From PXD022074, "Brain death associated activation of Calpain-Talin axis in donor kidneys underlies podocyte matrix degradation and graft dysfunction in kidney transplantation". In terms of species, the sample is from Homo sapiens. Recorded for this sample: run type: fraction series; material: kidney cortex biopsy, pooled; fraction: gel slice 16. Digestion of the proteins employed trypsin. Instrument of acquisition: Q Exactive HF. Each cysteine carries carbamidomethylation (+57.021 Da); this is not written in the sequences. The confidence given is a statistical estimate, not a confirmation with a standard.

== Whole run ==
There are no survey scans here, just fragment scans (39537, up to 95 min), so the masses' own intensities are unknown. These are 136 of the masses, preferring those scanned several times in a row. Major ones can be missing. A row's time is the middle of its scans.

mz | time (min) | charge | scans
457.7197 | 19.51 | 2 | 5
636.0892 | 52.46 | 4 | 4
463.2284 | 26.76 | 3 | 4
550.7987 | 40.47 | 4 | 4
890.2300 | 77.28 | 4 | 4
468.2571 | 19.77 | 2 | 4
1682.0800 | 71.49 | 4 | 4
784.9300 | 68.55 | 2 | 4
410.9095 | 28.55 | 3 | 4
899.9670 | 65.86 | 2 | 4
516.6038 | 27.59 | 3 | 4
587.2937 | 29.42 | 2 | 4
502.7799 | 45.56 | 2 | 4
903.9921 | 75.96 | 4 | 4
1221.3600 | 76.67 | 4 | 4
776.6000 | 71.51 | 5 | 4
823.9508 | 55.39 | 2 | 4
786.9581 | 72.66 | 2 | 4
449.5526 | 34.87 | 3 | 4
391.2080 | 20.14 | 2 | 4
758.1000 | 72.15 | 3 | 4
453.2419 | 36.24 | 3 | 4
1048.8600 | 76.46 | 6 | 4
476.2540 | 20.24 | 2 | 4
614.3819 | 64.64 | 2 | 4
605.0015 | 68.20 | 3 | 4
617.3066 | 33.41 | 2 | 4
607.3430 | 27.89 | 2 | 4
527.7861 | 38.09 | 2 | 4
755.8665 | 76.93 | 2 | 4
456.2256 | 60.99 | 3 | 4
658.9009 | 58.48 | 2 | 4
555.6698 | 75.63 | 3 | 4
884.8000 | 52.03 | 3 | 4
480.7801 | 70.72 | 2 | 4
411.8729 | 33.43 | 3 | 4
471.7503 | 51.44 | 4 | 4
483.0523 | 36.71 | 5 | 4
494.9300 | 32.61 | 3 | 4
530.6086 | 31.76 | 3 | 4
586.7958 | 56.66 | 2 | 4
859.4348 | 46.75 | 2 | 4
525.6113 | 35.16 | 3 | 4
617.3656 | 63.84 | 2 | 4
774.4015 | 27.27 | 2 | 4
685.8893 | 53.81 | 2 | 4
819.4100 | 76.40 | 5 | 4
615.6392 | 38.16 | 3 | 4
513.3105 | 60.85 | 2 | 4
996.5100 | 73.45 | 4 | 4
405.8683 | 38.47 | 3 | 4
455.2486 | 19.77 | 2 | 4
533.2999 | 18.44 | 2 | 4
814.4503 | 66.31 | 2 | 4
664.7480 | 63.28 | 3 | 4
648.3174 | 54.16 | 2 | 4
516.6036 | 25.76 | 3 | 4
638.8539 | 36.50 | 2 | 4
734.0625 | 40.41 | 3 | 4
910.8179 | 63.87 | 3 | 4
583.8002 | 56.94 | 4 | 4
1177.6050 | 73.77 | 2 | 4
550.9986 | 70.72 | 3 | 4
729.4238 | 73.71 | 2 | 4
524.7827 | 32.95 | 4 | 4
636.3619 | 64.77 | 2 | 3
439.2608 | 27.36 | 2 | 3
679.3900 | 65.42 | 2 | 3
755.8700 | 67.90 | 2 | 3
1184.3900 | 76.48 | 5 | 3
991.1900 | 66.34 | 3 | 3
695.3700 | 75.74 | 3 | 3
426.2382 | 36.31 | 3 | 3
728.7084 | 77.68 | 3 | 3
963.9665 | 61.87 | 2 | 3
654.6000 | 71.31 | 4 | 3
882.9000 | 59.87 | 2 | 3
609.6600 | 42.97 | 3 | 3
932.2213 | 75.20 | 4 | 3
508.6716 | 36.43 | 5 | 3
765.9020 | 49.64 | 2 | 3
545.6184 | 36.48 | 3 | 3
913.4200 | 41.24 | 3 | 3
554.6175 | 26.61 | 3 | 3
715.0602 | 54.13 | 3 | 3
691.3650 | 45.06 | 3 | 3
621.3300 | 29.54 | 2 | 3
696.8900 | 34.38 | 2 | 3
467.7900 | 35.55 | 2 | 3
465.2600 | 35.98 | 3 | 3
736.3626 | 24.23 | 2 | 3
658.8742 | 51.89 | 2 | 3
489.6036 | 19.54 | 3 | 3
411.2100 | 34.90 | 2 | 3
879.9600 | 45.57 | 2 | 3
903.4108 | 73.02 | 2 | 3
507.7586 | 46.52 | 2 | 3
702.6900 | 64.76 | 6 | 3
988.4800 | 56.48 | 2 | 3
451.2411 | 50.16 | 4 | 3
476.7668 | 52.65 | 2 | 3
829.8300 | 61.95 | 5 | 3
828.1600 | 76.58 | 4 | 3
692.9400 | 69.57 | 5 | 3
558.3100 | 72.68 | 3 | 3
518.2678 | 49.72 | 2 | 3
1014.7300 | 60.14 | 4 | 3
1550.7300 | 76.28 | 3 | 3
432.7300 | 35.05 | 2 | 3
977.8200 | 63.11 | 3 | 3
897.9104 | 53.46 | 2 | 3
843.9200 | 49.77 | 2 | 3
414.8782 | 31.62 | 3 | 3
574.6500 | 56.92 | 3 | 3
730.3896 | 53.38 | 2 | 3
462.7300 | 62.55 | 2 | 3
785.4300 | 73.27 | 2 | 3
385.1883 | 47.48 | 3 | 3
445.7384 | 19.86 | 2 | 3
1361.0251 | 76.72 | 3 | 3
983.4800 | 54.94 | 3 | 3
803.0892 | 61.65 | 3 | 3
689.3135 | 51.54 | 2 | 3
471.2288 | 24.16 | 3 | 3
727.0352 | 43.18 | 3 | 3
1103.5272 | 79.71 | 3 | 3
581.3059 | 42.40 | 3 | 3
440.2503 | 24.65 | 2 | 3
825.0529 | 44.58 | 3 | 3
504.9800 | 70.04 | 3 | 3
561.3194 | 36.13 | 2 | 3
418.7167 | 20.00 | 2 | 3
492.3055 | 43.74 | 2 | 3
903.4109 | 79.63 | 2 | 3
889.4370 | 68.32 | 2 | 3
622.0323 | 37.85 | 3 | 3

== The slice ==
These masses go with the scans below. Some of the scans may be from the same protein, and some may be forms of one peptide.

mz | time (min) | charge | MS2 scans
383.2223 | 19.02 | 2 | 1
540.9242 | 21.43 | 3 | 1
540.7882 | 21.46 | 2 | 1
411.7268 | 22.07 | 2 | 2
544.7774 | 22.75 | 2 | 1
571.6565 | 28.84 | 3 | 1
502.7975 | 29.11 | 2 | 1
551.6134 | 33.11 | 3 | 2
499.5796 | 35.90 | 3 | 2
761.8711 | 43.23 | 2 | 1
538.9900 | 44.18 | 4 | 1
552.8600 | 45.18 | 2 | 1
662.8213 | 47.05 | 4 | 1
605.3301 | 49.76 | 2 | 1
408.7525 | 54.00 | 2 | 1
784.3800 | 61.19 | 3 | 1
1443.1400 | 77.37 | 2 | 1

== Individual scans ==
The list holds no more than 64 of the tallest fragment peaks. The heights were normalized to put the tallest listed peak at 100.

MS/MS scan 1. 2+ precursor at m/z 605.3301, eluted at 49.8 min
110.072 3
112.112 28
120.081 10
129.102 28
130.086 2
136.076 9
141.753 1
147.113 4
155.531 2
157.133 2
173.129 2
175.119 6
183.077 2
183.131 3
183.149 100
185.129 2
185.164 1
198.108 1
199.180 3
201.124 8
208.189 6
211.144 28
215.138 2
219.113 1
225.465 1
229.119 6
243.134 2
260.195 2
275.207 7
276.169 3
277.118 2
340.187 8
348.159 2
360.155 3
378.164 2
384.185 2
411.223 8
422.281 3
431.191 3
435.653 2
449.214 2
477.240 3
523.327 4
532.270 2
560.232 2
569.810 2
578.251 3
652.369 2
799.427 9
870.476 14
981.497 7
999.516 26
Proposed peptide: (+26.02)-ALEAFETFKK
ID confidence: possible
Source protein: Sorbitol dehydrogenase (SORD, Q00796), if the peptide is right
What each peak is:
183.149,a_2
129.102,y_1-H2O
211.144,b_2
999.516,y_8
870.476,y_7
120.081,F immonium
799.427,y_6
340.187,b_3
411.223,b_4
981.497,y_8-H2O
275.207,y_2
523.327,y_4
147.113,y_1
276.169,internal-FK
422.281,y_3
360.155,internal-FET-H2O
277.118,internal-FE
130.086,y_1-NH3
532.270,b_9^2
215.138,internal-LE-CO
378.164,internal-FET
652.369,y_5
243.134,internal-LE
219.113,internal-AF

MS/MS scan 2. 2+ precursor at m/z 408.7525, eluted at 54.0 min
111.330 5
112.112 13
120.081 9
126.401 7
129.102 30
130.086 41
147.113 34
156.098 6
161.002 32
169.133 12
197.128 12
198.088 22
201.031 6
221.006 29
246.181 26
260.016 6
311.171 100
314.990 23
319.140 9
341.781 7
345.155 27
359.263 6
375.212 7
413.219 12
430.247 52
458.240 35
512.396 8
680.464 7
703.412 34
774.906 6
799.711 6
Proposed peptide: (+26.02)-IGNFIVK
ID confidence: probable
Source protein: Sorbitol dehydrogenase (SORD, Q00796)
What each peak is:
311.171,b_3
430.247,a_4
130.086,y_1-NH3
458.240,b_4
147.113,y_1
129.102,y_1-H2O
246.181,y_2
112.112,a_1
197.128,b_2
169.133,a_2
319.140,internal-GNF
120.081,F immonium
359.263,y_3

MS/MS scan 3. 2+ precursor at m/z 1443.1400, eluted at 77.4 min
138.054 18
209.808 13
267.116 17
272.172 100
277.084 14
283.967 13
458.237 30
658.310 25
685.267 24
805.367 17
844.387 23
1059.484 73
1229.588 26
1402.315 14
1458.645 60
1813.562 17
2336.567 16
Proposed peptide: MYENFVEEVDAVDNGISQWAEGEPR via the M+1 peak
ID confidence: likely
Not ruled out: MYENFVEEVDAVDN(+0.98)GISQWAEGEPR (unlikely)
Source protein: MYG1 exonuclease (MYG1, Q9HB07)
What each peak is, taking the likeliest candidate:
272.172,y_2
1059.484,y_9
1458.645,y_13
458.237,y_4
1229.588,y_11
658.310,y_6
685.267,b_5
844.387,y_7
267.116,a_2

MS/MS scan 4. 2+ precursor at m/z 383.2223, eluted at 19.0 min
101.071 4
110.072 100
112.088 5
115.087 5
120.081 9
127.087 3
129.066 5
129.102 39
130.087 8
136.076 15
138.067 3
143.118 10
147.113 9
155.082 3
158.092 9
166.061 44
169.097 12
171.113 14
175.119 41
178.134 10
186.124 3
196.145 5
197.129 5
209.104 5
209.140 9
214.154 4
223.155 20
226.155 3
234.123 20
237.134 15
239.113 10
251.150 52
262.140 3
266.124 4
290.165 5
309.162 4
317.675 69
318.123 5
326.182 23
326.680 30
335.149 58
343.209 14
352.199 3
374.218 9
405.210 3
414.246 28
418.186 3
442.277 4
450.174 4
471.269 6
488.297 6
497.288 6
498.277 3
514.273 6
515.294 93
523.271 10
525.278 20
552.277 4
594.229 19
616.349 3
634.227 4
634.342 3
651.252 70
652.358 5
Proposed peptide: IHTAPAR
ID confidence: confident
Source protein: Phosphatidylserine decarboxylase proenzyme, mitochondrial (PISD, Q9UG56)
What each peak is:
110.072,H immonium
515.294,y_5
317.675,y_6-H2O^2
251.150,b_2
175.119,y_1
326.680,y_6^2
414.246,y_4
326.182,y_3-NH3
223.155,a_2
343.209,y_3
169.097,internal-AP
239.113,internal-HT
158.092,y_1-NH3
374.218,prec-H2O^2
497.288,y_5-H2O
112.088,R-NH3 immonium
652.358,y_6
634.342,y_6-H2O
352.199,b_3

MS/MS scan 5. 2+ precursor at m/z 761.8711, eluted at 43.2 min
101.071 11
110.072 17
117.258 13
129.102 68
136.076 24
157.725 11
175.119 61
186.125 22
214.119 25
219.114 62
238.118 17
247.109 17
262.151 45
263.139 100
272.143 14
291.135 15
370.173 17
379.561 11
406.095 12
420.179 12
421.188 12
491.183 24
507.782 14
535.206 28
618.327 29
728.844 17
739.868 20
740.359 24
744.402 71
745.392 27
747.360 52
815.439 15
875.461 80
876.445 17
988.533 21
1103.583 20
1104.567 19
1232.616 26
Proposed peptide: (+26.02)-TYEDIKENLESR
ID confidence: probable
Source protein: 3-mercaptopyruvate sulfurtransferase (MPST, P25325)
What each peak is:
263.139,a_2
875.461,y_7
175.119,y_1
747.360,y_6
262.151,y_2
618.327,y_5
535.206,b_4
1232.616,y_10
136.076,Y immonium
988.533,y_8
1103.583,y_9
291.135,b_2
420.179,b_3

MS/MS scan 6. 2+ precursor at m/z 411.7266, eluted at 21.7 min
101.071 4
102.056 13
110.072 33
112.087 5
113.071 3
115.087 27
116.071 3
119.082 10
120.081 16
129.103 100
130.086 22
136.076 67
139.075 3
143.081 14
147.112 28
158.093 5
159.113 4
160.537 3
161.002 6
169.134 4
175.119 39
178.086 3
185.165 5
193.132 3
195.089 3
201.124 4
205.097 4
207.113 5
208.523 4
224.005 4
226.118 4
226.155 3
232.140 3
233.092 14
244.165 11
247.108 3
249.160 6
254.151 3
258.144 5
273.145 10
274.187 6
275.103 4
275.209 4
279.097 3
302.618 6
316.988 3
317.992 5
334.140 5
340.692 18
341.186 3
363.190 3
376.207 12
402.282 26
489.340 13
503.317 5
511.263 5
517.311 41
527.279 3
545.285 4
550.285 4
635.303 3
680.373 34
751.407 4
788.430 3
Proposed peptide: AAYDKVR
ID confidence: confident
Source protein: DnaJ homolog subfamily C member 17 (DNAJC17, Q9NVM6)
What each peak is:
136.076,Y immonium
517.311,y_4
175.119,y_1
680.373,y_5
115.087,a_2
402.282,y_3
340.692,y_5^2
143.081,b_2
376.207,y_6^2
274.187,y_2
158.093,y_1-NH3
112.087,R-NH3 immonium
751.407,y_6
279.097,internal-YD

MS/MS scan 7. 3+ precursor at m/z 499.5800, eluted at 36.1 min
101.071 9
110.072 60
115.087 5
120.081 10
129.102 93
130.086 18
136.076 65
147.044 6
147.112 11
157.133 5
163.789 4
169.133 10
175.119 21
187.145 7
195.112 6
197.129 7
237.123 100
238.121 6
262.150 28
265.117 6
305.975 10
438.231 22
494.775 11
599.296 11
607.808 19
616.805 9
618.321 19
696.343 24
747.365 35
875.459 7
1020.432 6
Relative to scan 5, this peptide measures about 26.01 Da lighter. Recurring here: scan 5's y_1, y_2, y_5, y_6 and y_7.
Proposed peptide: TYEDIKENLESR
ID confidence: confident
Source protein: 3-mercaptopyruvate sulfurtransferase (MPST, P25325)
What each peak is:
237.123,a_2
136.076,Y immonium
747.365,y_6
262.150,y_2
438.231,y_7^2
175.119,y_1
618.321,y_5
607.808,y_10-H2O^2
494.775,y_8^2
616.805,y_10^2
875.459,y_7
265.117,b_2

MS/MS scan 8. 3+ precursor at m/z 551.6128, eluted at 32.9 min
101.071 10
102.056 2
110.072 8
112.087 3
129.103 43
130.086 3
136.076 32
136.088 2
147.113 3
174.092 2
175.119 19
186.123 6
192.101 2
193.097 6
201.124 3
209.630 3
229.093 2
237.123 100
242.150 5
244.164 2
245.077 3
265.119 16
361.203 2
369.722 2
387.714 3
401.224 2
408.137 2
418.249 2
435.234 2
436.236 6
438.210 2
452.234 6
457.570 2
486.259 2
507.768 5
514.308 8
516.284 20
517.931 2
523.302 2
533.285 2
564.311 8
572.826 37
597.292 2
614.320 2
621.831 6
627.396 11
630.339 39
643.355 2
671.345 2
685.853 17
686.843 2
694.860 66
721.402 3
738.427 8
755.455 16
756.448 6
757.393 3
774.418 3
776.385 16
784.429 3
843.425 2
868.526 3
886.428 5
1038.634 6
Against scan 7, this peptide measures about 156.10 Da heavier. The peaks in common include scan 7's b_2 and y_1. Moved by the same mass, divided by the ion's charge: that scan's y_2 to 418.249 (y_3 here), y_5 to 774.418 (y_6 here), y_7^2 to 516.284 (y_8^2 here), y_8^2 to 572.826 (y_9^2 here), y_10^2 to 694.860 (y_11^2 here).
Proposed peptide: TYEDIKENLESRR
ID confidence: confident
Source protein: 3-mercaptopyruvate sulfurtransferase (MPST, P25325)
What each peak is:
237.123,a_2
694.860,y_11^2
630.339,y_10^2
572.826,y_9^2
136.076,Y immonium
516.284,y_8^2
175.119,y_1
685.853,y_11-H2O^2
776.385,y_12^2
265.119,b_2
564.311,y_9-NH3^2
621.831,y_10-NH3^2
452.234,y_7^2
507.768,y_8-NH3^2
886.428,y_7-NH3
209.630,y_3^2
774.418,y_6
245.077,internal-ED
757.393,y_6-NH3
112.087,R-NH3 immonium
387.714,y_6^2
418.249,y_3
102.056,E immonium
401.224,y_3-NH3
408.137,internal-YED
643.355,y_5-NH3
486.259,internal-EDIK
517.931,y_12^3

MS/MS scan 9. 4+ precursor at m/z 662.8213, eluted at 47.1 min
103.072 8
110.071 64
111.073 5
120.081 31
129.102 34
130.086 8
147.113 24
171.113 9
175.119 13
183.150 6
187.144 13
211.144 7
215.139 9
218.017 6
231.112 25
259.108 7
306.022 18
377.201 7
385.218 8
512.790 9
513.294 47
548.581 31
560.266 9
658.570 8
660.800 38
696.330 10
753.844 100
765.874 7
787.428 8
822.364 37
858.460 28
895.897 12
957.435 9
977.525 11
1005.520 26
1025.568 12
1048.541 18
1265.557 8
Proposed peptide: RLDLTTSAFHWSDRAEAQGEAMR
ID confidence: probable
Source protein: Protein FAM98C (FAM98C, Q17RN3)
What each peak is:
753.844,y_13^2
110.071,H immonium
660.800,y_12^2
822.364,y_14^2
120.081,F immonium
548.581,y_14^3
858.460,b_8
1005.520,b_9
175.119,y_1
187.144,internal-LT-CO
895.897,y_15^2
215.139,internal-LT
787.428,b_7
658.570,prec-NH3^4
385.218,b_3
377.201,y_3
765.874,b_13^2
111.073,H immonium isotope

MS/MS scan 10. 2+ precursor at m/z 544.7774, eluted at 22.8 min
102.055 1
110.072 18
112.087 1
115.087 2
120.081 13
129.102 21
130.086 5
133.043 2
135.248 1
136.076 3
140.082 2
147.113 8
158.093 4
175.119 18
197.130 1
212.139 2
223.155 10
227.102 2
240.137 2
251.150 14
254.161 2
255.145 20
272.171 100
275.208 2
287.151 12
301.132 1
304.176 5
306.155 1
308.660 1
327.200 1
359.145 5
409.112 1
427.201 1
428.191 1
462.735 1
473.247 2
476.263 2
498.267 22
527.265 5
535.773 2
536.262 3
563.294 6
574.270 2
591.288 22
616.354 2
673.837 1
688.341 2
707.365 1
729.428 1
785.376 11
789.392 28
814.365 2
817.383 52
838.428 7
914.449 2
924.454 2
Proposed peptide: FRGTEPEPR
ID confidence: confident
Source protein: 3-mercaptopyruvate sulfurtransferase (MPST, P25325)
What each peak is:
272.171,y_2
817.383,b_7
789.392,a_7
591.288,b_5
498.267,y_4
255.145,y_2-NH3
175.119,y_1
120.081,F immonium
287.151,b_2-NH3
785.376,y_7
563.294,a_5
304.176,b_2
158.093,y_1-NH3
536.262,prec-NH3^2
535.773,prec-H2O^2
227.102,internal-EP
688.341,b_6
254.161,y_2-H2O
924.454,y_8-NH3
112.087,R-NH3 immonium
102.055,E immonium

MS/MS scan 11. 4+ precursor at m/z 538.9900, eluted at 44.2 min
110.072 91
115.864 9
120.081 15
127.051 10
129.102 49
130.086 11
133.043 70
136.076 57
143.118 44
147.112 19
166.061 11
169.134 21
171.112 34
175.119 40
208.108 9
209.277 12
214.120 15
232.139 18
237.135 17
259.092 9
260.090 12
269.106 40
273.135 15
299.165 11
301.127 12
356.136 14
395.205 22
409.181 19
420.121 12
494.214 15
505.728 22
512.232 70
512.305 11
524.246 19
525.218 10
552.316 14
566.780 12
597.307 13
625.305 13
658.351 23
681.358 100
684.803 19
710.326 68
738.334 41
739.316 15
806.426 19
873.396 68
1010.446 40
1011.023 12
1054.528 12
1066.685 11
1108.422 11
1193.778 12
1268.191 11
Proposed peptide: MHSVGICGSDVHYWEYGR
ID confidence: confident
Source protein: Sorbitol dehydrogenase (SORD, Q00796)
What each peak is:
110.072,H immonium
512.232,b_5
133.043,C(cam) immonium
710.326,y_5
873.396,y_6
136.076,Y immonium
143.118,internal-GI-CO
269.106,b_2
175.119,y_1
1010.446,y_7
171.112,internal-GI
395.205,y_3
505.728,y_7^2
684.803,y_11^2
524.246,y_4
232.139,y_2
237.135,internal-VH
494.214,b_5-H2O
273.135,internal-HY-CO
356.136,b_3
625.305,b_6
420.121,internal-CGSD
301.127,internal-HY
260.090,internal-GSD

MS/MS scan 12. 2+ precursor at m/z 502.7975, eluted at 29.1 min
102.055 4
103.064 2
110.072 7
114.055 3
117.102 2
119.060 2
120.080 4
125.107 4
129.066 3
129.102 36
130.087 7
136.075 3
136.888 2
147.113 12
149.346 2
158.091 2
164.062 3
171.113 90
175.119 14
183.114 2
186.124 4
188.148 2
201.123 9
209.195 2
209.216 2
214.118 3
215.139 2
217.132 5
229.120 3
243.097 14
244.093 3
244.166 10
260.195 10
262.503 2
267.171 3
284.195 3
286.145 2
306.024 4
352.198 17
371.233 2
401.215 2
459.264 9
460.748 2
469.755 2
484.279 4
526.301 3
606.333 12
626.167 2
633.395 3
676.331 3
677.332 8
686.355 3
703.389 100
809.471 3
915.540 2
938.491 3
Proposed peptide: no confident match

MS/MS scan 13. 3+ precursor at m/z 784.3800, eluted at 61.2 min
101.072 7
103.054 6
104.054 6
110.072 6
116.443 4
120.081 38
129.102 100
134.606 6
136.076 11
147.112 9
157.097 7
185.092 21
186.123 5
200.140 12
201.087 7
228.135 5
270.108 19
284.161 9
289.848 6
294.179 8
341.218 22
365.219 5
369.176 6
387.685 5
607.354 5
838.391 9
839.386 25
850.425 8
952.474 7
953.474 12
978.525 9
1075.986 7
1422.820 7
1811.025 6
Proposed peptide: AKAEEEGYFEAFKNELEAFK via the M+1 peak
ID confidence: probable
Source protein: Hsp90 co-chaperone Cdc37-like 1 (CDC37L1, Q7L3B6)
What each peak is:
129.102,y_1-H2O
120.081,F immonium
200.140,b_2
136.076,Y immonium
147.112,y_1
978.525,y_8
838.391,y_14-NH3^2
850.425,y_7
294.179,y_2
1075.986,y_18^2
365.219,y_3
607.354,y_5

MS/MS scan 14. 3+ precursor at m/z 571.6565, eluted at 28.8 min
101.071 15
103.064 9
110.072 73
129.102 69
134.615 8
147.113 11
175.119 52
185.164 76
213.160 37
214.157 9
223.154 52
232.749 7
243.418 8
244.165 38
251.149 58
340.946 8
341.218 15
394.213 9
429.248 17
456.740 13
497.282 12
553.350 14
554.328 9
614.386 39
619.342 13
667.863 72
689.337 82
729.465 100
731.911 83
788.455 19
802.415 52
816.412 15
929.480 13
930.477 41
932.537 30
Proposed peptide: HLKPGDRVAIEPGAPR
ID confidence: probable
Source protein: Sorbitol dehydrogenase (SORD, Q00796)
What each peak is:
731.911,y_14^2
110.072,H immonium
667.863,y_13^2
251.149,b_2
175.119,y_1
223.154,a_2
788.455,y_15^2
619.342,y_12^2
497.282,y_5
394.213,b_7-NH3^2

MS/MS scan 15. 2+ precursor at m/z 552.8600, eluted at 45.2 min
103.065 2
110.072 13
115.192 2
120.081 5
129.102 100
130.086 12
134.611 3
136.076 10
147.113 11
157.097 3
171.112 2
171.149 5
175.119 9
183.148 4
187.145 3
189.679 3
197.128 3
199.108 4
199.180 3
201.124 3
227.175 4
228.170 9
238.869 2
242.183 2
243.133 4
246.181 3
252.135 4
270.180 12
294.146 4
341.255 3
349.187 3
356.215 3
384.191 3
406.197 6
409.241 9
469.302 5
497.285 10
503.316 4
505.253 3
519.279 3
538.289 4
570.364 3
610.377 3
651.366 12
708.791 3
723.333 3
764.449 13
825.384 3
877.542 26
Proposed peptide: VKLILEYVK
ID confidence: probable
Source protein: COP9 signalosome complex subunit 6 (COPS6, Q7L5N1)
What each peak is:
129.102,y_1-H2O
877.542,y_7
764.449,y_6
651.366,y_5
130.086,y_1-NH3
147.113,y_1
136.076,Y immonium
228.170,b_2
409.241,y_3
406.197,internal-LEY
469.302,internal-LILE
503.316,y_8^2
538.289,y_4
356.215,internal-ILE
341.255,b_3
246.181,y_2
519.279,internal-ILEY

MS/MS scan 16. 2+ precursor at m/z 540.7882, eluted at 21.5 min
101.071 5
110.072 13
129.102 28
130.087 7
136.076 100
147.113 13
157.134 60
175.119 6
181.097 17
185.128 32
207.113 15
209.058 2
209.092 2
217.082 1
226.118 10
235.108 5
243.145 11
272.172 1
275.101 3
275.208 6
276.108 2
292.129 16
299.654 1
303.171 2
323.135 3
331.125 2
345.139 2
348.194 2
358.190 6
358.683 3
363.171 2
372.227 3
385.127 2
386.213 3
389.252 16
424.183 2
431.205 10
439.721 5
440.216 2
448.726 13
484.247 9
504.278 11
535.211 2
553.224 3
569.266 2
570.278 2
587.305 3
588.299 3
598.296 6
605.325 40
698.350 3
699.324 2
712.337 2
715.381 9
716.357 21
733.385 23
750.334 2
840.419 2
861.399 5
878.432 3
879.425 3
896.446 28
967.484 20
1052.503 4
Proposed peptide: LAYQTDNKK
ID confidence: confident
Source protein: Tetratricopeptide repeat protein 19, mitochondrial (TTC19, Q6DKK2)
What each peak is:
136.076,Y immonium
157.134,a_2
605.325,y_5
185.128,b_2
896.446,y_7
129.102,y_1-H2O
733.385,y_6
716.357,y_6-NH3
967.484,y_8
389.252,y_3
292.129,internal-YQ
207.113,internal-AY-CO
147.113,y_1
448.726,y_7^2
243.145,internal-NK
504.278,y_4
715.381,y_6-H2O
484.247,y_8^2
130.087,y_1-NH3
358.190,y_6-H2O^2
275.208,y_2
439.721,y_7-H2O^2
101.071,Q immonium
235.108,internal-AY
879.425,y_7-NH3
358.683,y_6-NH3^2
878.432,y_7-H2O
372.227,y_3-NH3
588.299,y_5-NH3
331.125,internal-TDN
348.194,b_3
440.216,y_7-NH3^2
345.139,internal-QTD
217.082,internal-TD

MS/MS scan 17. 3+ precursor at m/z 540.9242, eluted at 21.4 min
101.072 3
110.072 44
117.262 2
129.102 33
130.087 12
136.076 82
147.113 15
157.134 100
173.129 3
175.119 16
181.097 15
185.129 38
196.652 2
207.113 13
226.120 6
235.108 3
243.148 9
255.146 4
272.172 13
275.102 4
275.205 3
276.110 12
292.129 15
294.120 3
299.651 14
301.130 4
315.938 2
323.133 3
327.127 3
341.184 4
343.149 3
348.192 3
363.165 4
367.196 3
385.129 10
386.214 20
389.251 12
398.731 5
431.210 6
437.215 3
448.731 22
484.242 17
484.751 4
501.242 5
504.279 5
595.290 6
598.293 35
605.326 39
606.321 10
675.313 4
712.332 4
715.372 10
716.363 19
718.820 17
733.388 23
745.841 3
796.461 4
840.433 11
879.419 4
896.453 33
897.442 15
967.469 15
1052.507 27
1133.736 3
Proposed peptide: ALSCHPDKNPDNPR
ID confidence: confident
Source protein: DnaJ homolog subfamily C member 17 (DNAJC17, Q9NVM6)
What each peak is:
157.134,a_2
110.072,H immonium
185.129,b_2
598.293,y_5
1052.507,y_9
386.214,y_3
718.820,y_12^2
175.119,y_1
299.651,y_5^2
272.172,y_2
840.433,y_7
385.129,internal-SCH
595.290,y_10^2
501.242,y_4
712.332,y_6
255.146,y_2-NH3
341.184,internal-PDK
Apparently also in the isolation window: LAYQTDNKK, charge 2, m/z 540.79; its peaks: y_1 147.113, y_2 275.205, b_3 348.192, y_3 389.251, y_4 504.279, y_5 605.326, y_6 733.388, y_7 896.453

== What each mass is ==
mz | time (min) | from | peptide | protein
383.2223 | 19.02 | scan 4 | IHTAPAR | PISD
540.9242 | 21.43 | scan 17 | ALSCHPDKNPDNPR | DNAJC17
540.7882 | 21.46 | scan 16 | LAYQTDNKK | TTC19
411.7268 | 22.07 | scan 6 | AAYDKVR | DNAJC17
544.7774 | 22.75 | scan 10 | FRGTEPEPR | MPST
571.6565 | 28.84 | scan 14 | HLKPGDRVAIEPGAPR | SORD
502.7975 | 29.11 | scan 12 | unknown | -
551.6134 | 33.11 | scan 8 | TYEDIKENLESRR | MPST
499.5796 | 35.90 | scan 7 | TYEDIKENLESR | MPST
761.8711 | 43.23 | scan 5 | (+26.02)-TYEDIKENLESR | MPST
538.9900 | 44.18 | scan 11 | MHSVGICGSDVHYWEYGR | SORD
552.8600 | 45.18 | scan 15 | VKLILEYVK | COPS6
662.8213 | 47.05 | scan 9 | RLDLTTSAFHWSDRAEAQGEAMR | FAM98C
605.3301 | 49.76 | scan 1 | (+26.02)-ALEAFETFKK (only a guess) | SORD, if the peptide is right
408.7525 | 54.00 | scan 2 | (+26.02)-IGNFIVK | SORD
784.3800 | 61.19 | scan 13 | AKAEEEGYFEAFKNELEAFK via the M+1 peak | CDC37L1
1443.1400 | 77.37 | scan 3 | MYENFVEEVDAVDNGISQWAEGEPR via the M+1 peak (uncertain) | MYG1

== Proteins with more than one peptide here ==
- Scans 2, 11 and 14: 3 peptides of Sorbitol dehydrogenase (SORD, Q00796). These scans cover residues 39-63 and 85-100 of its 357 residues. Scan 1 may belong here too.
- Scans 5, 7, 8 and 10: 3 peptides of 3-mercaptopyruvate sulfurtransferase (MPST, P25325). These scans cover residues 165-177 and 189-197 of its 297 residues.
- Scans 6 and 17: 2 peptides of DnaJ homolog subfamily C member 17 (DNAJC17, Q9NVM6). These scans cover residues 35-48 and 70-76 of its 304 residues.